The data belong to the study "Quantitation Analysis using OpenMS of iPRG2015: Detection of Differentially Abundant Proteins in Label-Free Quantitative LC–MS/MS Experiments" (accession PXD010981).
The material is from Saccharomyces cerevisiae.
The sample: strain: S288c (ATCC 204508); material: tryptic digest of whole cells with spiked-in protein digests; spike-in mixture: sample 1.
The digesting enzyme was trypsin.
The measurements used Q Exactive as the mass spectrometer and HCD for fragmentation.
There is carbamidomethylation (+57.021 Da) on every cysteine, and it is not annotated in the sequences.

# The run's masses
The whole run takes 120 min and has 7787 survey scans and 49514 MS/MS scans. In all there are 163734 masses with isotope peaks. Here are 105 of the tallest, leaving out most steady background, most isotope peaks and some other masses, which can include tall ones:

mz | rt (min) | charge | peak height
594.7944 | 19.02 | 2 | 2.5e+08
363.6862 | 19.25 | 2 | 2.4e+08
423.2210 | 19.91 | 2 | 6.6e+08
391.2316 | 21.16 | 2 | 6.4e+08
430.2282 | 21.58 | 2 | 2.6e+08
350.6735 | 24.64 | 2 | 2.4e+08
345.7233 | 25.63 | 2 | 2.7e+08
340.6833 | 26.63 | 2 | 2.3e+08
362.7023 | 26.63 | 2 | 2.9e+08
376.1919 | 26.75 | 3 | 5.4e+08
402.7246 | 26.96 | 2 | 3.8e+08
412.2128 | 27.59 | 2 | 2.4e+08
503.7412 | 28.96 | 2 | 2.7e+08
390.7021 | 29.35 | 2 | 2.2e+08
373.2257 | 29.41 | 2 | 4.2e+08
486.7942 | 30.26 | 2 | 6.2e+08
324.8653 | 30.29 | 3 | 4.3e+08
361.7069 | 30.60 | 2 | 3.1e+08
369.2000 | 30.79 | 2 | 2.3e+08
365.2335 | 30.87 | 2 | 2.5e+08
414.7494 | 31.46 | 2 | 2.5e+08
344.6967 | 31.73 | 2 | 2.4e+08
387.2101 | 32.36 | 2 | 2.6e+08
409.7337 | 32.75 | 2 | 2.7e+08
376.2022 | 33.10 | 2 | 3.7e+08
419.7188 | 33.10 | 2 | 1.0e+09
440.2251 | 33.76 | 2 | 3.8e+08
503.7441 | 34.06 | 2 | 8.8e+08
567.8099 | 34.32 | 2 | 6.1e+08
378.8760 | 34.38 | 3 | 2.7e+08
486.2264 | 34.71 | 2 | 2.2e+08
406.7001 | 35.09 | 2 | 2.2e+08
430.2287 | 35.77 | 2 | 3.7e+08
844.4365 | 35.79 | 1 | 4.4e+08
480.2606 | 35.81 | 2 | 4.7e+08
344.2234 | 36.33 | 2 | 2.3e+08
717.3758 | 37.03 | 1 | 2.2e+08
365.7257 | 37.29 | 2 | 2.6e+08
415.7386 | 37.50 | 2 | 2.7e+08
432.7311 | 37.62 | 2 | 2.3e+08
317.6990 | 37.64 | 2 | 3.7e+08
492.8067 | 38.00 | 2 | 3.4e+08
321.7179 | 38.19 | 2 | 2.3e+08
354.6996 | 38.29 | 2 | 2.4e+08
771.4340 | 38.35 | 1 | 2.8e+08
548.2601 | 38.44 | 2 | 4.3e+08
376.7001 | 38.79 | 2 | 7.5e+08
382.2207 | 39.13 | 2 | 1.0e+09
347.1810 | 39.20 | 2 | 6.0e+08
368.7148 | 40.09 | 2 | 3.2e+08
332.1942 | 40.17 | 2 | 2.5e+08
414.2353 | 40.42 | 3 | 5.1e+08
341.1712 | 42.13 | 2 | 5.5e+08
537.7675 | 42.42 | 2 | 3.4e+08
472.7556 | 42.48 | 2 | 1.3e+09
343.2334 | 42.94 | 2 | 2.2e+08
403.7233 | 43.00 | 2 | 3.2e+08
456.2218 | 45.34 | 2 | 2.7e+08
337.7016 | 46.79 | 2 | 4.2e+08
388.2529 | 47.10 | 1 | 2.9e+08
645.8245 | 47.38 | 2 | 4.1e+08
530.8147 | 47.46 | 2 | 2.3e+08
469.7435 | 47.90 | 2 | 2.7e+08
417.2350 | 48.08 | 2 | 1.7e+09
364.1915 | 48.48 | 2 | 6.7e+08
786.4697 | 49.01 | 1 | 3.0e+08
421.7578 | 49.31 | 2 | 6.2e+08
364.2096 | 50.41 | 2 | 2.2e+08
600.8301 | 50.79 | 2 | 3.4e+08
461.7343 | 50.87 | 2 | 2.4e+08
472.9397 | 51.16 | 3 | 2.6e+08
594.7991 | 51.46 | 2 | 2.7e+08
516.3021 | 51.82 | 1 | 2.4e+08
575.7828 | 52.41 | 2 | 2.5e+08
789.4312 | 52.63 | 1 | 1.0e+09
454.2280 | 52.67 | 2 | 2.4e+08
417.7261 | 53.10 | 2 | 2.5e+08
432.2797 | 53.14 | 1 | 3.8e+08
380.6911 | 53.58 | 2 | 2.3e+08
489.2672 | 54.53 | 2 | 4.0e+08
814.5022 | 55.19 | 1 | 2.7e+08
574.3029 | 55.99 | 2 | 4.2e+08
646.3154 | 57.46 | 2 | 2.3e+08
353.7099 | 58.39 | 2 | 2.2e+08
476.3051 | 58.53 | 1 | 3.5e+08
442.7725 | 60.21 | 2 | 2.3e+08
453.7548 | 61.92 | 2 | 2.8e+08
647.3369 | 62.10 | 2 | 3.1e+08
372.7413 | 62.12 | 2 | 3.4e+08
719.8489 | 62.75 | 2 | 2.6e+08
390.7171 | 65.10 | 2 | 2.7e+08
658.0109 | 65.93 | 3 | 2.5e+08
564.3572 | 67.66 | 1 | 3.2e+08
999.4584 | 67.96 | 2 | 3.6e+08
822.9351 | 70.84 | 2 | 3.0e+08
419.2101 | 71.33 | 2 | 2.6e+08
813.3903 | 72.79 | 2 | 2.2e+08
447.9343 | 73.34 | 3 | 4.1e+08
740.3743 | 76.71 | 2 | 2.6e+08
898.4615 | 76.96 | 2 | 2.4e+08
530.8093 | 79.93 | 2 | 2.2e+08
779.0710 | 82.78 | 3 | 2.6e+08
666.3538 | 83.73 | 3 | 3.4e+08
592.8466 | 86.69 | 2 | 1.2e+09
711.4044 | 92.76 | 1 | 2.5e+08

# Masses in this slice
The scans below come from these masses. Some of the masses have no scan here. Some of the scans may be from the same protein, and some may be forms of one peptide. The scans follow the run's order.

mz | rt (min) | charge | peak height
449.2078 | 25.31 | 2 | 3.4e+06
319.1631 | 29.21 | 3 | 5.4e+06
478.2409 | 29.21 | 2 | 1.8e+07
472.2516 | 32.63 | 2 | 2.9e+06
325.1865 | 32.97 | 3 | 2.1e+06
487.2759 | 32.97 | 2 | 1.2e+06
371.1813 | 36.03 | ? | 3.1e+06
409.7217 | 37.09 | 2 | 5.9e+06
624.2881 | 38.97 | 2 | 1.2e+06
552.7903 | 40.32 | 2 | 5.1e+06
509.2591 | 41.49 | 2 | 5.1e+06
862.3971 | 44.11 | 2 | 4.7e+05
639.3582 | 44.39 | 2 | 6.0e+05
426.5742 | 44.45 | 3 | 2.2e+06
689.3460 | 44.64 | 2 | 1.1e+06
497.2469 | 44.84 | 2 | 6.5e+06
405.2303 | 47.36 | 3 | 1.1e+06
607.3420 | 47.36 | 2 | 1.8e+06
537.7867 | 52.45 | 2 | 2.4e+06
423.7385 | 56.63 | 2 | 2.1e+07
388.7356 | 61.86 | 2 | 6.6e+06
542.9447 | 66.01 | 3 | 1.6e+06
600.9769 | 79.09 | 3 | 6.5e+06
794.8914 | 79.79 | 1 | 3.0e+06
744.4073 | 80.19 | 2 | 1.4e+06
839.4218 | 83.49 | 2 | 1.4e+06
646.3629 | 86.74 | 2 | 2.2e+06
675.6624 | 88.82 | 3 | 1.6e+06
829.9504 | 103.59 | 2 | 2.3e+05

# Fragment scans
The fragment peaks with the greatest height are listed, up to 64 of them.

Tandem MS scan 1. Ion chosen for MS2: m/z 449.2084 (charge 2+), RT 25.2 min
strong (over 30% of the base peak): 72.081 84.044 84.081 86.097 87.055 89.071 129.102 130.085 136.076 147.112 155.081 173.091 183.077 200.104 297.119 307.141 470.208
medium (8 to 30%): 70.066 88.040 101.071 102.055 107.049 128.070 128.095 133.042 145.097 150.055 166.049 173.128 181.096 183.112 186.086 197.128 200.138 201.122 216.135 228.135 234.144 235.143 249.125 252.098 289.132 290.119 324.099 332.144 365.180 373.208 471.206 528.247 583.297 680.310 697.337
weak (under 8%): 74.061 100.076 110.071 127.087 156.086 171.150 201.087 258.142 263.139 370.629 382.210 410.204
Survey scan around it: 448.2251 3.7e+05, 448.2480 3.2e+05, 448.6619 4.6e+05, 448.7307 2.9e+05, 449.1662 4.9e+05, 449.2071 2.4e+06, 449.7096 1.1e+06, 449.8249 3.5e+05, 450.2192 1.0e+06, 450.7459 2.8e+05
Peak labels: 84.044 (imm. E-H2O), 84.081 (imm. K-NH3), 86.097 (imm. L/I), 87.055 (imm. N), 102.055 (a1), 129.102 (y1-H2O), 130.085 (y1-NH3), 133.042 (imm. C(cam)), 136.076 (imm. Y), 147.112 (y1), 173.091 (a2), 183.077 (b2-H2O), 186.086 (int(AN)), 200.138 (int(NL-CO)), 201.087 (b2), 228.135 (int(NL)), 289.132 (y2-H2O), 290.119 (y2-NH3), 297.119 (b3-H2O), 307.141 (y2), 410.204 (b4-H2O), 470.208 (y3), 583.297 (y4), 680.310 (y5-NH3), 697.337 (y5)
Peptide call: EANLYCK [near certain]
Source protein: Nicotinate-nucleotide pyrophosphorylase [carboxylating] (BNA6, P43619)

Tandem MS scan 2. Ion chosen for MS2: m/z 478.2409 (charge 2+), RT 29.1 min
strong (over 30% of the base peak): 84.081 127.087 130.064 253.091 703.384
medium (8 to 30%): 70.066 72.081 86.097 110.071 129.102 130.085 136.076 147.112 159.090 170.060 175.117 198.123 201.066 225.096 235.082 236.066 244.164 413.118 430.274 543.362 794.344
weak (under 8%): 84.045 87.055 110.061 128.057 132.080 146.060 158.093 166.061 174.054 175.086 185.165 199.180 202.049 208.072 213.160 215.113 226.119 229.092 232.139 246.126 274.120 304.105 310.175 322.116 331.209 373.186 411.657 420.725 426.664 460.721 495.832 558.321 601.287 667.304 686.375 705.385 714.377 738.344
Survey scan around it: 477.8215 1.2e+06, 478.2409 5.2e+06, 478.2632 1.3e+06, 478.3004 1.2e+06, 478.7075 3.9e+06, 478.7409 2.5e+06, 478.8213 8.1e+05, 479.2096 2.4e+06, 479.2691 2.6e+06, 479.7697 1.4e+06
Peak labels: 72.081 (imm. V), 86.097 (imm. L/I), 110.071 (imm. H), 158.093 (y1-NH3), 175.117 (y1), 215.113 (y2-NH3), 225.096 (a2), 232.139 (y2), 235.082 (b2-H2O), 253.091 (b2), 331.209 (y3), 373.186 (int(CIV)), 413.118 (b3), 420.725 (y7++), 430.274 (y4), 543.362 (y5), 703.384 (y6)
Peptide call: DHCIVVGR [near certain]
Source protein: rRNA 2'-O-methyltransferase fibrillarin (NOP1, P15646)

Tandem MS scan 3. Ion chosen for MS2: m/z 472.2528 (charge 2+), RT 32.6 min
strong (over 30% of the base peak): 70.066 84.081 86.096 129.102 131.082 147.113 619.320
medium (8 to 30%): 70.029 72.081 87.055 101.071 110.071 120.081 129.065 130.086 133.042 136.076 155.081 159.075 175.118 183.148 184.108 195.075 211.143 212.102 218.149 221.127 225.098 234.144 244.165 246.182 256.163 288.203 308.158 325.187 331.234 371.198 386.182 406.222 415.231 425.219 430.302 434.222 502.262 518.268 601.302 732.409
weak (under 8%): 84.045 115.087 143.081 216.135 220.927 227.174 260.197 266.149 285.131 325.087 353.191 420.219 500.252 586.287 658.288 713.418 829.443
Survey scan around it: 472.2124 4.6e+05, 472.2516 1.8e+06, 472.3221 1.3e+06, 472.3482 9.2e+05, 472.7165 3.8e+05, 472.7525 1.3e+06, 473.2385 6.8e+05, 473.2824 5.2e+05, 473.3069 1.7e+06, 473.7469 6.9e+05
Peak labels: 70.066 (imm. P), 84.081 (imm. K-NH3), 86.096 (imm. L/I), 87.055 (a1), 110.071 (imm. H), 120.081 (imm. F), 129.102 (y1-H2O), 130.086 (y1-NH3), 147.113 (y1), 183.148 (int(PL-CO)), 184.108 (a2), 195.075 (b2-NH3), 211.143 (int(PL)), 212.102 (b2), 216.135 (y2-H2O), 225.098 (int(HS)), 234.144 (y2), 308.158 (b3-NH3), 325.187 (b3), 353.191 (y3-H2O), 371.198 (y3), 386.182 (int(TFH)), 406.222 (y7-H2O++), 415.231 (y7++), 500.252 (y4-H2O), 518.268 (y4), 601.302 (y5-H2O), 619.320 (y5), 732.409 (y6), 829.443 (y7)
Peptide call: NPLTFHSK [near certain]
Source protein: U3 small nucleolar RNA-associated protein 4 (UTP4, Q06679)

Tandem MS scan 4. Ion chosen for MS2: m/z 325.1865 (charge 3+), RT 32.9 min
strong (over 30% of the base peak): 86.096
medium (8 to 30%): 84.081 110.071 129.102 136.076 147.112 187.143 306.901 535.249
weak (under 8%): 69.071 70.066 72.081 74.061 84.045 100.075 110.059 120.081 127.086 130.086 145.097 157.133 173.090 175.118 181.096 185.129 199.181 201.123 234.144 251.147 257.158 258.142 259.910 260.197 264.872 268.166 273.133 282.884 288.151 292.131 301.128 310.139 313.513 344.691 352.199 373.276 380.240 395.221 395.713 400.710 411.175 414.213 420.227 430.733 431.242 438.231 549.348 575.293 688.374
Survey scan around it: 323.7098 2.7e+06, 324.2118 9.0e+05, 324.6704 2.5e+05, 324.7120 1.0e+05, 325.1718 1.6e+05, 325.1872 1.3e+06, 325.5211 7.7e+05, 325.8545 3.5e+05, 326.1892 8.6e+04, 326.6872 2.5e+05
Peak labels: 74.061 (y1++), 84.045 (imm. Q-NH3), 84.081 (imm. K-NH3), 86.096 (imm. L/I), 110.071 (imm. H), 129.102 (y1-H2O), 130.086 (y1-NH3), 136.076 (imm. Y), 145.097 (int(AT-CO)), 147.112 (y1), 157.133 (a2), 173.090 (int(AT)), 185.129 (b2), 251.147 (int(LH)), 257.158 (y2-H2O), 258.142 (y2-NH3), 268.166 (b3-H2O), 273.133 (int(HY-CO)), 288.151 (y4++), 292.131 (int(YQ)), 301.128 (int(HY)), 344.691 (y5++), 352.199 (int(TLH)), 395.221 (y6++), 414.213 (int(LHY)), 430.733 (y7++), 438.231 (y3), 575.293 (y4), 688.374 (y5)
Peptide call: LATLHYQK [near certain]
Source protein: 26S proteasome regulatory subunit RPN6 (RPN6, Q12377)

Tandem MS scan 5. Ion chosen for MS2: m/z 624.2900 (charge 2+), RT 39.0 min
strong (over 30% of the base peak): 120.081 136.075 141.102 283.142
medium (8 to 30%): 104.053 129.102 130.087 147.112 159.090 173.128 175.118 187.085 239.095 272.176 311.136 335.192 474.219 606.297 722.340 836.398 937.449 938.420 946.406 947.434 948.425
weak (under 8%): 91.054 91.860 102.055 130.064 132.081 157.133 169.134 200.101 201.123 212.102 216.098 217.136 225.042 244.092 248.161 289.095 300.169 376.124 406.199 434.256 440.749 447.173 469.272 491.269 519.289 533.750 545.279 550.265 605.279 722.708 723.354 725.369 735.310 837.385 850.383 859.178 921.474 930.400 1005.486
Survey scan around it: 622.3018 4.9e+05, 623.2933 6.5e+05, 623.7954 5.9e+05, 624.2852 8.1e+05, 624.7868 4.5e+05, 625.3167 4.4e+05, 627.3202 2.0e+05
Peak labels: 120.081 (imm. F), 129.102 (y1-H2O), 130.087 (y1-NH3), 136.075 (imm. Y), 147.112 (y1), 216.098 (int(TN)), 248.161 (y2), 283.142 (a2), 289.095 (int(CQ)), 311.136 (b2), 335.192 (y3), 376.124 (int(TNC)), 434.256 (y4), 533.750 (y9-H2O++), 722.340 (y6), 836.398 (y7), 937.449 (y8)
Peptide call: YFTNCQVSTK [near certain]
Source protein: Dynamin-like GTPase MGM1, mitochondrial (MGM1, P32266)

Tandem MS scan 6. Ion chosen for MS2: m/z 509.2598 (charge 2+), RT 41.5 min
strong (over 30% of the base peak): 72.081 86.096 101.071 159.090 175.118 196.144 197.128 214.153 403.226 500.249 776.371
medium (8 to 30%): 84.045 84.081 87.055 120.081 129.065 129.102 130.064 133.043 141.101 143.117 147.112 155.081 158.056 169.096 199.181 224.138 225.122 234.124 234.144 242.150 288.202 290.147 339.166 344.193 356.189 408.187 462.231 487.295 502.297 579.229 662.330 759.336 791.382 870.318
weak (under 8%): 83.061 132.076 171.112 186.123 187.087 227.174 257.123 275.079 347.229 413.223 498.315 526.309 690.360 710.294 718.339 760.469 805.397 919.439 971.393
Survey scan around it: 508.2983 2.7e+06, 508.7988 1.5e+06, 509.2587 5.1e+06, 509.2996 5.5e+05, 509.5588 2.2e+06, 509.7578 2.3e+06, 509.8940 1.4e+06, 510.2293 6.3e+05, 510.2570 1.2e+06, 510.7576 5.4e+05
Peak labels: 72.081 (imm. V), 84.045 (imm. Q-NH3), 86.096 (imm. L/I), 87.055 (imm. N), 101.071 (a1), 133.043 (imm. C(cam)), 175.118 (y1), 214.153 (a2), 224.138 (b2-H2O), 225.122 (b2-NH3), 242.150 (b2), 275.079 (int(NC)), 290.147 (y2), 339.166 (b3-NH3), 356.189 (b3), 403.226 (y3), 500.249 (parent-H2O++), 502.297 (y4), 662.330 (y5), 759.336 (y6-NH3), 776.371 (y6)
Peptide call: QLNCVIDR [near certain]
Source protein: 26S proteasome regulatory subunit RPN7 (RPN7, Q06103)

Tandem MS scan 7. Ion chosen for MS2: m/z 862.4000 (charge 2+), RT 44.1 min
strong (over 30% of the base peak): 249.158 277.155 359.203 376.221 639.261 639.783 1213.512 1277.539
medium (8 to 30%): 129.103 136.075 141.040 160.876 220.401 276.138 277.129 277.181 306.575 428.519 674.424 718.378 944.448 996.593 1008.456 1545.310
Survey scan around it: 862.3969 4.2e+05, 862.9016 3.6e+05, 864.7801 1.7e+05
Peak labels: -
Peptide call: no peptide assigned

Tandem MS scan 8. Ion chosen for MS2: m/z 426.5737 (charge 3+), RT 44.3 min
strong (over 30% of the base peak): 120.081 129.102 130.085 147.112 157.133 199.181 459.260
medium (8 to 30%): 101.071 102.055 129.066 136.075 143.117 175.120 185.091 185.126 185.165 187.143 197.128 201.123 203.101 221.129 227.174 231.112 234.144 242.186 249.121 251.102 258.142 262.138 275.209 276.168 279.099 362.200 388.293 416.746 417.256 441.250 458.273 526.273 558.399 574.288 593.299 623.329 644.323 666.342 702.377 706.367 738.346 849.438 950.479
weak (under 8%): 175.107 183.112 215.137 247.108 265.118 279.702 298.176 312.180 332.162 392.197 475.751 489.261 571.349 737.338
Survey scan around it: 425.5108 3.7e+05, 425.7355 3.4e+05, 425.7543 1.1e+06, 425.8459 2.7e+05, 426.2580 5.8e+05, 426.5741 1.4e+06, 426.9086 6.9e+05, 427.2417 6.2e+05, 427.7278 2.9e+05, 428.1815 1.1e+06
Peak labels: 101.071 (imm. Q), 120.081 (imm. F), 129.102 (y1-H2O), 130.085 (y1-NH3), 147.112 (y1), 199.181 (a2), 221.129 (y4-H2O++), 227.174 (b2), 258.142 (y2-NH3), 362.200 (y3), 441.250 (y4-H2O), 459.260 (y4), 475.751 (y8++), 526.273 (y9++), 574.288 (y5), 702.377 (y6), 849.438 (y7), 950.479 (y8)
Peptide call: ILTTFKDPSQK [near certain]
Source protein: NET1-associated nuclear protein 1 (NAN1, Q02931)

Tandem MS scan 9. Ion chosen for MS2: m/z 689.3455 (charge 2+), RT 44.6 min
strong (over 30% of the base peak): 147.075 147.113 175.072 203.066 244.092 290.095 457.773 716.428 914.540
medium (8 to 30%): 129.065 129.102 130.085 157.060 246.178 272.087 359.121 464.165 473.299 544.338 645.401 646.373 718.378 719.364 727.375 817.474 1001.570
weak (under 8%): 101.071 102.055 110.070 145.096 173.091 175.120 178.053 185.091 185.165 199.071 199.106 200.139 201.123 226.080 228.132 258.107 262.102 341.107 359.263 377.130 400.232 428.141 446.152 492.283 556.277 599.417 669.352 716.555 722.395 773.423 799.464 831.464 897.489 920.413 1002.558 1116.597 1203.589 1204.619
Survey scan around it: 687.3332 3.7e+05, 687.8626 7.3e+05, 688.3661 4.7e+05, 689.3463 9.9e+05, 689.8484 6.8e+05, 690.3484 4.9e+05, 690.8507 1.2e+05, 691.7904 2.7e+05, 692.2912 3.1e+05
Peak labels: 129.102 (y1-H2O), 130.085 (y1-NH3), 145.096 (int(TA-CO)), 147.075 (a2), 147.113 (y1), 157.060 (b2-H2O), 173.091 (int(TA)), 175.072 (b2), 185.091 (int(SP)), 199.106 (int(PT)), 200.139 (int(NL-CO)), 203.066 (int(SD)), 228.132 (int(NL)), 244.092 (b3-H2O), 246.178 (y2), 262.102 (b3), 272.087 (int(SSD-H2O)), 290.095 (int(SSD)), 359.121 (b4-H2O), 359.263 (y3), 377.130 (b4), 400.232 (y8-H2O++), 446.152 (b5-H2O), 457.773 (y9++), 464.165 (b5), 473.299 (y4), 492.283 (y10-H2O++), 544.338 (y5), 645.401 (y6), 716.428 (y7), 799.464 (y8-H2O), 817.474 (y8), 897.489 (y9-NH3), 914.540 (y9), 1001.570 (y10), 1116.597 (y11)
Peptide call: SSSDSPTATANLVK [near certain]
Source protein: Meiotic sister-chromatid recombination protein 3 (MSC3, Q05812)

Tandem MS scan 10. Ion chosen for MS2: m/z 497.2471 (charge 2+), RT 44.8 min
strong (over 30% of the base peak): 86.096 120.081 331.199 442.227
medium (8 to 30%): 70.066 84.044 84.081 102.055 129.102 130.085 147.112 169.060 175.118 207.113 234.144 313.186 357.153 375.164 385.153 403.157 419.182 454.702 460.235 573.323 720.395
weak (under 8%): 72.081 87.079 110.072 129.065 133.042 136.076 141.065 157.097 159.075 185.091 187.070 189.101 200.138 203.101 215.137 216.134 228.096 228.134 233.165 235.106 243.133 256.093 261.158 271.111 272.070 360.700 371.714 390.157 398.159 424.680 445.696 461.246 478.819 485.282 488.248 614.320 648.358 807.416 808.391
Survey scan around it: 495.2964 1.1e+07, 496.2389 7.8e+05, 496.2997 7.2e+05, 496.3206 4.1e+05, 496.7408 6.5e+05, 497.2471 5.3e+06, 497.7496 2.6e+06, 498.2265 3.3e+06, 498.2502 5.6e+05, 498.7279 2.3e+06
Peak labels: 70.066 (imm. P), 84.044 (imm. E-H2O), 84.081 (imm. K-NH3), 86.096 (imm. L/I), 102.055 (a1), 120.081 (imm. F), 129.102 (y1-H2O), 130.085 (y1-NH3), 147.112 (y1), 157.097 (int(PS-CO)), 159.075 (a2), 169.060 (b2-H2O), 185.091 (int(PS)), 187.070 (b2), 207.113 (int(SF-CO)), 215.137 (int(LE-CO)), 216.134 (y2-H2O), 233.165 (int(FL-CO)), 234.144 (y2), 235.106 (int(SF)), 243.133 (int(LE)), 256.093 (b3-H2O), 261.158 (int(FL)), 313.186 (y3-H2O), 331.199 (y3), 360.700 (y6++), 403.157 (b4-H2O), 442.227 (y4-H2O), 460.235 (y4), 488.248 (parent-H2O++), 573.323 (y5), 720.395 (y6), 807.416 (y7)
Peptide call: EGSFLEPSK [near certain]
Source protein: Nicotinate-nucleotide pyrophosphorylase [carboxylating] (BNA6, P43619)

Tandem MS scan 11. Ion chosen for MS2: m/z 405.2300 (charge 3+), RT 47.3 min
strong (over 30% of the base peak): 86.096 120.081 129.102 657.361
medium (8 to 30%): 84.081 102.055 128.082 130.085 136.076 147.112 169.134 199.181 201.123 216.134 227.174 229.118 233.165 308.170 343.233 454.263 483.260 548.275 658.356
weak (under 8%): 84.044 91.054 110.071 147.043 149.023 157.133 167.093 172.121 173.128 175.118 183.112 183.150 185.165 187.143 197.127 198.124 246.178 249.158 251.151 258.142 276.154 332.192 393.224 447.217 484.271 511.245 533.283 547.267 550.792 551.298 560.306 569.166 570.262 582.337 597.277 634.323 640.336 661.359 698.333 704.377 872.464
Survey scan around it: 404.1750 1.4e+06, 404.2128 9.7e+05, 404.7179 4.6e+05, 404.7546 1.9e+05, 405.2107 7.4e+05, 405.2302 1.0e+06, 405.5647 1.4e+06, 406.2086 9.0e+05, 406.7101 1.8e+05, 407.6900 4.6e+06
Peak labels: 84.081 (imm. K-NH3), 86.096 (imm. L/I), 129.102 (y1-H2O), 130.085 (y1-NH3), 147.112 (y1), 201.123 (a2), 229.118 (b2), 332.192 (y3), 393.224 (y7++), 447.217 (y4), 454.263 (int(KPID)), 550.792 (y10++), 551.298 (y10++ M+1), 560.306 (y5), 640.336 (y6-NH3), 657.361 (y6)
Peptide call: IDLSKPIDNAK [near certain]
Source protein: Protein disulfide-isomerase MPD1 (MPD1, Q12404)

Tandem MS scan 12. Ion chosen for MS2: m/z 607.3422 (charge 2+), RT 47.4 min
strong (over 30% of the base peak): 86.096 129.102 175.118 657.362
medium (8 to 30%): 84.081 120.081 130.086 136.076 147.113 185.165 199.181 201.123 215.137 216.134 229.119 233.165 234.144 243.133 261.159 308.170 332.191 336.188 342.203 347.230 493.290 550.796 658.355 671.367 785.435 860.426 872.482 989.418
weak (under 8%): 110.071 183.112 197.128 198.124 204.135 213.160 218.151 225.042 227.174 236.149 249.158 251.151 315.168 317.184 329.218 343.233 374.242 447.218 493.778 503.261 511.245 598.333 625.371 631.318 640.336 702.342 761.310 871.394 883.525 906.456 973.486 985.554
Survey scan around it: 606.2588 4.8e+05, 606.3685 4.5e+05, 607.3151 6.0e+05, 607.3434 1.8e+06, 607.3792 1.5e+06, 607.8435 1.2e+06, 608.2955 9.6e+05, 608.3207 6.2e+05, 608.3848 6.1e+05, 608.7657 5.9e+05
Same neutral mass as scan 11, at another charge and at about the same time. Shared peaks include scan 11's b2, y1, y3, y4, y6 and y10++.
Peak labels: 84.081 (imm. K-NH3), 86.096 (imm. L/I), 129.102 (y1-H2O), 130.086 (y1-NH3), 147.113 (y1), 201.123 (a2), 218.151 (y2), 229.119 (b2), 315.168 (y3-NH3), 329.218 (int(LSK)), 332.191 (y3), 342.203 (b3), 447.218 (y4), 493.290 (y9++), 550.796 (y10++), 598.333 (parent-H2O++), 640.336 (y6-NH3), 657.362 (y6), 872.482 (y8), 985.554 (y9)
Peptide call: IDLSKPIDNAK [near certain]
Source protein: Protein disulfide-isomerase MPD1 (MPD1, Q12404)

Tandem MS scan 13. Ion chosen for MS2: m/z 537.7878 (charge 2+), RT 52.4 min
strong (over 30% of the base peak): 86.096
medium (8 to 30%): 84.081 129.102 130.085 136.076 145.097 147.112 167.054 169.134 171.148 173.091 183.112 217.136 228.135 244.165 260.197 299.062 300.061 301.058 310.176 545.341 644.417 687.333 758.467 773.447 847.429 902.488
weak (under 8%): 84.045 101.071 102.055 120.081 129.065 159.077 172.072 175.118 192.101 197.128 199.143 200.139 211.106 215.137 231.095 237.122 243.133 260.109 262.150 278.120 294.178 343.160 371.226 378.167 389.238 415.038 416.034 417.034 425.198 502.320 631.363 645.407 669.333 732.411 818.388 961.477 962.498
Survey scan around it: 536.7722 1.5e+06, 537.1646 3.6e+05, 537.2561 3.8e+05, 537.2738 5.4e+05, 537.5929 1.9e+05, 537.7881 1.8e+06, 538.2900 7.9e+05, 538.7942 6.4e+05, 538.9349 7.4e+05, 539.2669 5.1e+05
Peak labels: 84.045 (imm. E-H2O), 84.081 (imm. K-NH3), 86.096 (imm. L/I), 102.055 (imm. E), 129.102 (y1-H2O), 130.085 (y1-NH3), 147.112 (y1), 200.139 (a2), 211.106 (b2-NH3), 228.135 (b2), 260.197 (y2), 343.160 (b3), 371.226 (y3-H2O), 389.238 (y3), 502.320 (y4), 631.363 (y5), 732.411 (y6), 847.429 (y7), 961.477 (y8)
Peptide call: LNDTEIELK [very likely] or TAEEVSALVR [long shot]

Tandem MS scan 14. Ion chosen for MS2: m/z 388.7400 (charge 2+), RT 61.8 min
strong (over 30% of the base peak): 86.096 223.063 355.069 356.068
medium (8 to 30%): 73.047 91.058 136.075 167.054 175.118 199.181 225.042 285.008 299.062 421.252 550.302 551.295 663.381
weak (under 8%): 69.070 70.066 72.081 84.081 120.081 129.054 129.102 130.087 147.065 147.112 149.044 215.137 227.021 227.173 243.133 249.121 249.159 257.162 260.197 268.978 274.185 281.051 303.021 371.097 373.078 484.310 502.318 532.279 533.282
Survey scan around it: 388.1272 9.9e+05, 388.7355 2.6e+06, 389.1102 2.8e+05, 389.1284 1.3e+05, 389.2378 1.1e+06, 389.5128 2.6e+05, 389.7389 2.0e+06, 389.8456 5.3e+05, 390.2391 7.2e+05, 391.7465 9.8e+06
Peak labels: -
Peptide call: no peptide assigned

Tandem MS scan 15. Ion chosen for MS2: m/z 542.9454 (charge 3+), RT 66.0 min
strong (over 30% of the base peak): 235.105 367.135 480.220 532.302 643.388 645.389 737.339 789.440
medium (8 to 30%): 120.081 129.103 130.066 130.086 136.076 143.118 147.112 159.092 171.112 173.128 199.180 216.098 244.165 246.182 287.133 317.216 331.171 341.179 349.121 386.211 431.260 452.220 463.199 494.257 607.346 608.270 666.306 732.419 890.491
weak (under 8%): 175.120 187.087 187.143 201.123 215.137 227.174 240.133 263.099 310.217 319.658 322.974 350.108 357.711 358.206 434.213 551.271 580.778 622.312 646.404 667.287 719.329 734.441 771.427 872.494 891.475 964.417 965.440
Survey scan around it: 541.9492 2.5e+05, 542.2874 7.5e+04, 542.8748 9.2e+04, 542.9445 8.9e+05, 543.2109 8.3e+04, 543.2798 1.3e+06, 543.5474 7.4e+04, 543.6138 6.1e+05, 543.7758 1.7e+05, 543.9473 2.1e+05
Peak labels: 129.103 (y1-H2O), 130.086 (y1-NH3), 143.118 (int(AV-CO)), 147.112 (y1), 159.092 (imm. W), 171.112 (int(AV)), 173.128 (int(SI-CO)), 187.143 (int(IT-CO)), 201.123 (int(SI)), 215.137 (int(IT)), 216.098 (int(TN)), 246.182 (y2), 287.133 (int(TNA)), 317.216 (y3), 349.121 (b3-H2O), 350.108 (b3-NH3), 357.711 (y7-H2O++), 358.206 (y7-NH3++), 367.135 (b3), 431.260 (y4), 452.220 (a4), 463.199 (b4-NH3), 480.220 (b4), 532.302 (y5), 551.271 (int(NHIW)), 645.389 (y6), 666.306 (b5), 719.329 (b6-H2O), 732.419 (y7), 737.339 (b6), 771.427 (y8-H2O), 789.440 (y8), 872.494 (y9-H2O), 890.491 (y9), 964.417 (b9-H2O)
Peptide call: DNHIWATGSITNAVK [near certain]
Source protein: Nicotinate-nucleotide pyrophosphorylase [carboxylating] (BNA6, P43619)

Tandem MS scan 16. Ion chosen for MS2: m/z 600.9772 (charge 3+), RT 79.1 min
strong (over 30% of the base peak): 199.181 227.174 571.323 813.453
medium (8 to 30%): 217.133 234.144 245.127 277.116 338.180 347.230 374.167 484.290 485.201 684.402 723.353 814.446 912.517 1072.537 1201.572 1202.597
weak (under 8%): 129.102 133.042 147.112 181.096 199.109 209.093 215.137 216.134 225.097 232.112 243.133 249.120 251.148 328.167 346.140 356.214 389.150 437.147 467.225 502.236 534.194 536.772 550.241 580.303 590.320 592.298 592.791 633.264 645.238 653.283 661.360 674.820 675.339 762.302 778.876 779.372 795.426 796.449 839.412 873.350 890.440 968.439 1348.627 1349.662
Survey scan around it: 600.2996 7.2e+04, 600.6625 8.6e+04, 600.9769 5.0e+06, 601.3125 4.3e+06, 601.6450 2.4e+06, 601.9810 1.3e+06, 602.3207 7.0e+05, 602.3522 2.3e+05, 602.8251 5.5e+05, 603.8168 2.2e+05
Peak labels: 129.102 (y1-H2O), 133.042 (imm. C(cam)), 147.112 (y1), 199.181 (a2), 215.137 (int(IE-CO)), 216.134 (y2-H2O), 217.133 (int(PF-CO)), 225.097 (int(SH)), 227.174 (b2), 234.144 (y2), 243.133 (int(IE)), 245.127 (int(PF)), 249.120 (int(FE-CO)), 251.148 (int(HI)), 277.116 (int(FE)), 338.180 (int(ISH)), 347.230 (y3), 356.214 (b3), 374.167 (int(EPF)), 389.150 (int(ECV)), 437.147 (int(FEC)), 467.225 (int(EISH)), 484.290 (y4), 536.772 (y9++), 571.323 (y5), 592.298 (y10-H2O++), 592.791 (y10-NH3++), 633.264 (int(PFECV)), 674.820 (y11++), 684.402 (y6), 723.353 (y12++), 778.876 (y13-H2O++), 779.372 (y13-NH3++), 795.426 (y7-H2O), 813.453 (y7), 912.517 (y8), 1072.537 (y9), 1201.572 (y10)
Peptide call: IIEPFECVEISHISK [near certain]
Source protein: 26S proteasome regulatory subunit RPN6 (RPN6, Q12377)

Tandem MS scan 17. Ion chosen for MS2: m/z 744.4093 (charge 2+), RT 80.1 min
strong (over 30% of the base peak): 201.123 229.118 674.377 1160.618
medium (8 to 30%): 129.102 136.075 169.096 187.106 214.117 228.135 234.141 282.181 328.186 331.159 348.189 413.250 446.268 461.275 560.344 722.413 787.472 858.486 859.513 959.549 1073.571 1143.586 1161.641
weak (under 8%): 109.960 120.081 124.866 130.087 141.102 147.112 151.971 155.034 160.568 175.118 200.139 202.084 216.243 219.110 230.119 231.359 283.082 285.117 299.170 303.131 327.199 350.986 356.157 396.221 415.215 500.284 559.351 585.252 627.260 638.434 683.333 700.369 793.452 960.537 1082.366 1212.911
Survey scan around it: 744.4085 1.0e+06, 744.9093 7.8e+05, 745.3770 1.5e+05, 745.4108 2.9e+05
Peak labels: 129.102 (y1-H2O), 130.087 (y1-NH3), 147.112 (y1), 169.096 (int(VS-H2O)), 187.106 (int(VS)), 200.139 (int(IN-CO)), 201.123 (a2), 202.084 (int(SN)), 214.117 (int(NV)), 228.135 (int(IN)), 229.118 (b2), 234.141 (y2), 285.117 (int(SNT-H2O)), 299.170 (int(AIN)), 303.131 (int(SNT)), 327.199 (int(INV)), 328.186 (b3), 331.159 (y3-NH3), 348.189 (y3), 415.215 (b4), 461.275 (y4), 560.344 (y5), 674.377 (y6), 683.333 (b7-H2O), 787.472 (y7), 959.549 (y9), 1143.586 (y11-NH3), 1160.618 (y11)
Peptide call: DLVSNTAINVLNSK [very likely]
Source protein: Dynamin-like GTPase MGM1, mitochondrial (MGM1, P32266)

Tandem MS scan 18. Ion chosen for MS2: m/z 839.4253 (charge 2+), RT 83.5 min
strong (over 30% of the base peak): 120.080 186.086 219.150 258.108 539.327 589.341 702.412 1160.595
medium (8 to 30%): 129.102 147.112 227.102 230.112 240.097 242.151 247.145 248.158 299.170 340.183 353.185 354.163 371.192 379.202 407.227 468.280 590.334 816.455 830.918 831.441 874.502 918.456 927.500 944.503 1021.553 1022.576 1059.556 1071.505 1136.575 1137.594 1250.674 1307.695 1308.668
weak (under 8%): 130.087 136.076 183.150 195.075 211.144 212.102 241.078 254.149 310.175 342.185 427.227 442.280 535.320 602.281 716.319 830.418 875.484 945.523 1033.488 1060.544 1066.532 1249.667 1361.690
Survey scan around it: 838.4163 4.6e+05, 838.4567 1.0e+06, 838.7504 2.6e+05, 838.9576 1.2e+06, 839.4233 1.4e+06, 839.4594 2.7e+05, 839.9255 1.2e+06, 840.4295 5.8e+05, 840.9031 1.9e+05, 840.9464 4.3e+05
Peak labels: 120.080 (imm. F), 129.102 (y1-H2O), 130.087 (y1-NH3), 147.112 (y1), 183.150 (int(LP-CO)), 211.144 (int(LP)), 230.112 (a2), 240.097 (b2-H2O), 241.078 (b2-NH3), 248.158 (y2), 258.108 (b2), 342.185 (int(PLM)), 353.185 (b3-H2O), 354.163 (b3-NH3), 371.192 (b3), 379.202 (y3), 589.341 (y5), 602.281 (b5-NH3), 702.412 (y6), 716.319 (b6-H2O), 816.455 (y7), 830.418 (parent-H2O++), 830.918 (parent-NH3++), 927.500 (y8-NH3), 1059.556 (y9), 1071.505 (b9-H2O), 1160.595 (y10)
Peptide call: QEIFTDQNLPLMTK [near certain]
Source protein: Rab proteins geranylgeranyltransferase component A (MRS6, P32864)

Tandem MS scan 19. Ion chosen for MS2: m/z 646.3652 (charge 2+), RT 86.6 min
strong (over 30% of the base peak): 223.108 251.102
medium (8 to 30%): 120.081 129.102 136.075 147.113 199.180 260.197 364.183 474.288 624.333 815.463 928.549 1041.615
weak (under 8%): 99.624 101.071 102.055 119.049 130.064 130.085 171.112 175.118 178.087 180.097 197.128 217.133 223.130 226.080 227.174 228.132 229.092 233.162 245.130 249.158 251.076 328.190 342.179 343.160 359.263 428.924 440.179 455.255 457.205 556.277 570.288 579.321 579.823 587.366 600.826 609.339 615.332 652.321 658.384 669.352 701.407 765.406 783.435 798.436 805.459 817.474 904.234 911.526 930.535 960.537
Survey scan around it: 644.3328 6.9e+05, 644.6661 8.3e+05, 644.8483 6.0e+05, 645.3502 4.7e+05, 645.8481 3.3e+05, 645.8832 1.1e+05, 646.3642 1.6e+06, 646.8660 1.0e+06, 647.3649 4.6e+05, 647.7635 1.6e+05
Peak labels: 129.102 (y1-H2O), 130.085 (y1-NH3), 136.075 (imm. Y), 147.113 (y1), 199.180 (int(LL-CO)), 223.108 (a2), 227.174 (int(LL)), 228.132 (int(LN)), 229.092 (int(NN)), 251.102 (b2), 260.197 (y2), 343.160 (int(NID)), 359.263 (y3), 364.183 (b3), 455.255 (int(LLNN)), 474.288 (y4), 587.366 (y5), 701.407 (y6), 798.436 (y7-NH3), 815.463 (y7), 911.526 (y8-NH3), 928.549 (y8), 1041.615 (y9)
Peptide call: SYLLNNIDVLK [near certain]
Source protein: Dynamin-like GTPase MGM1, mitochondrial (MGM1, P32266)

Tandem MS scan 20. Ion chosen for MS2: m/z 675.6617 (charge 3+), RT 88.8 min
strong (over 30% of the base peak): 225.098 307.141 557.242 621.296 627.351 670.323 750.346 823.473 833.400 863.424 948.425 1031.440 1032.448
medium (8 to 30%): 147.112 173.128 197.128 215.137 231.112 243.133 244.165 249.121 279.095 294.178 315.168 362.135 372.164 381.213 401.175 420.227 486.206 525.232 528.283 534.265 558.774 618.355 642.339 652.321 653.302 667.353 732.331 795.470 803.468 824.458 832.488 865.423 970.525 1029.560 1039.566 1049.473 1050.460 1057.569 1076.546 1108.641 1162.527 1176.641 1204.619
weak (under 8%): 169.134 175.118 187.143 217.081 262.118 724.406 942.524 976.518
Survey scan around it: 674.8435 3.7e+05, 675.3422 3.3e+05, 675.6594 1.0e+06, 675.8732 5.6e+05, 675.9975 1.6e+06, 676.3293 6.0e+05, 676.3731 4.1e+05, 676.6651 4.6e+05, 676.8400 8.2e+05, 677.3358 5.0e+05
Peak labels: 147.112 (y1), 187.143 (int(TL-CO)), 197.128 (int(TL-H2O)), 215.137 (int(TL)), 217.081 (int(DT)), 225.098 (b2), 243.133 (int(LE)), 262.118 (int(FN)), 279.095 (int(YD)), 307.141 (y2), 372.164 (b3), 420.227 (y3), 486.206 (b4), 525.232 (b9++), 534.265 (y4), 557.242 (b5), 621.296 (y5), 652.321 (b6-H2O), 653.302 (b6-NH3), 670.323 (b6), 732.331 (y6-H2O), 750.346 (y6), 833.400 (b7), 863.424 (y7), 948.425 (b8), 976.518 (y8), 1031.440 (b9-H2O), 1032.448 (b9-NH3), 1049.473 (b9), 1162.527 (b10)
Peptide call: SHFNALYDTLLESNLCK [near certain]
Source protein: 26S proteasome regulatory subunit RPN6 (RPN6, Q12377)

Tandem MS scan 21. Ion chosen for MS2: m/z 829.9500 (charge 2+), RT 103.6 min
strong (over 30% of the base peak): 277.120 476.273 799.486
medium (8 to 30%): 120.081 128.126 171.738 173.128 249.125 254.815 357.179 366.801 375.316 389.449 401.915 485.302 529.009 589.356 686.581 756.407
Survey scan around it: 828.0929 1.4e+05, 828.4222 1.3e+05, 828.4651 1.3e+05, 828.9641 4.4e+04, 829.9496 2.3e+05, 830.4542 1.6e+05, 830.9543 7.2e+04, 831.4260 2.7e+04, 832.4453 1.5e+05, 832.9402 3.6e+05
Peak labels: 120.081 (imm. F), 249.125 (a2), 277.120 (b2), 357.179 (int(ELN)), 476.273 (y4), 589.356 (y5), 756.407 (y13++), 799.486 (y7)
Peptide call: FELNLQDPIITDLK [very likely]
Source protein: NET1-associated nuclear protein 1 (NAN1, Q02931)

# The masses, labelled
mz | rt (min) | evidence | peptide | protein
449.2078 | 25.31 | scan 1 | EANLYCK | BNA6
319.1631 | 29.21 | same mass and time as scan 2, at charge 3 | DHCIVVGR | NOP1
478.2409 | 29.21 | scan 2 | DHCIVVGR | NOP1
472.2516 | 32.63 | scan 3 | NPLTFHSK | UTP4
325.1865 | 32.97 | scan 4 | LATLHYQK | RPN6
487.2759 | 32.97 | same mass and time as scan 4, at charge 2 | LATLHYQK | RPN6
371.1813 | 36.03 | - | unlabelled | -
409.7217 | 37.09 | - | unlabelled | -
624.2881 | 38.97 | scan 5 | YFTNCQVSTK | MGM1
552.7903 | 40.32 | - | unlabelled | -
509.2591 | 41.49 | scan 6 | QLNCVIDR | RPN7
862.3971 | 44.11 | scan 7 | unlabelled | -
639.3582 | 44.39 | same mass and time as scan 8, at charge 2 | ILTTFKDPSQK | NAN1
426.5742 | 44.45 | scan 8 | ILTTFKDPSQK | NAN1
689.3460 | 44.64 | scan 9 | SSSDSPTATANLVK | MSC3
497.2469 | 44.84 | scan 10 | EGSFLEPSK | BNA6
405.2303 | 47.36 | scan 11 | IDLSKPIDNAK | MPD1
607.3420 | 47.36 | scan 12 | IDLSKPIDNAK | MPD1
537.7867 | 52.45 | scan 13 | LNDTEIELK | -
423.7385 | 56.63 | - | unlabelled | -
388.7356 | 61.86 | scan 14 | unlabelled | -
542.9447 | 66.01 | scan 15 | DNHIWATGSITNAVK | BNA6
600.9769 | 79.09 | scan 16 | IIEPFECVEISHISK | RPN6
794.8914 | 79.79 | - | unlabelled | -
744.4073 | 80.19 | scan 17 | DLVSNTAINVLNSK | MGM1
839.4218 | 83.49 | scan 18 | QEIFTDQNLPLMTK | MRS6
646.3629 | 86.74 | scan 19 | SYLLNNIDVLK | MGM1
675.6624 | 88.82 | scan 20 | SHFNALYDTLLESNLCK | RPN6
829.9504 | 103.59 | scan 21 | FELNLQDPIITDLK | NAN1

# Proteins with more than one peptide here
- Scans 1, 10 and 15: 3 peptides of Nicotinate-nucleotide pyrophosphorylase [carboxylating] (BNA6, P43619). These scans cover residues 42-48, 76-84 and 177-191 of its 295 residues.
- Scans 4, 16 and 20: 3 peptides of 26S proteasome regulatory subunit RPN6 (RPN6, Q12377). These scans cover residues 141-148 and 333-364 of its 434 residues.
- Scans 5, 17 and 19: 3 peptides of Dynamin-like GTPase MGM1, mitochondrial (MGM1, P32266). These scans cover residues 477-486, 535-545 and 652-665 of its 881 residues.
- Scans 8 and 21: 2 peptides of NET1-associated nuclear protein 1 (NAN1, Q02931). These scans cover residues 153-163 and 486-499 of its 896 residues.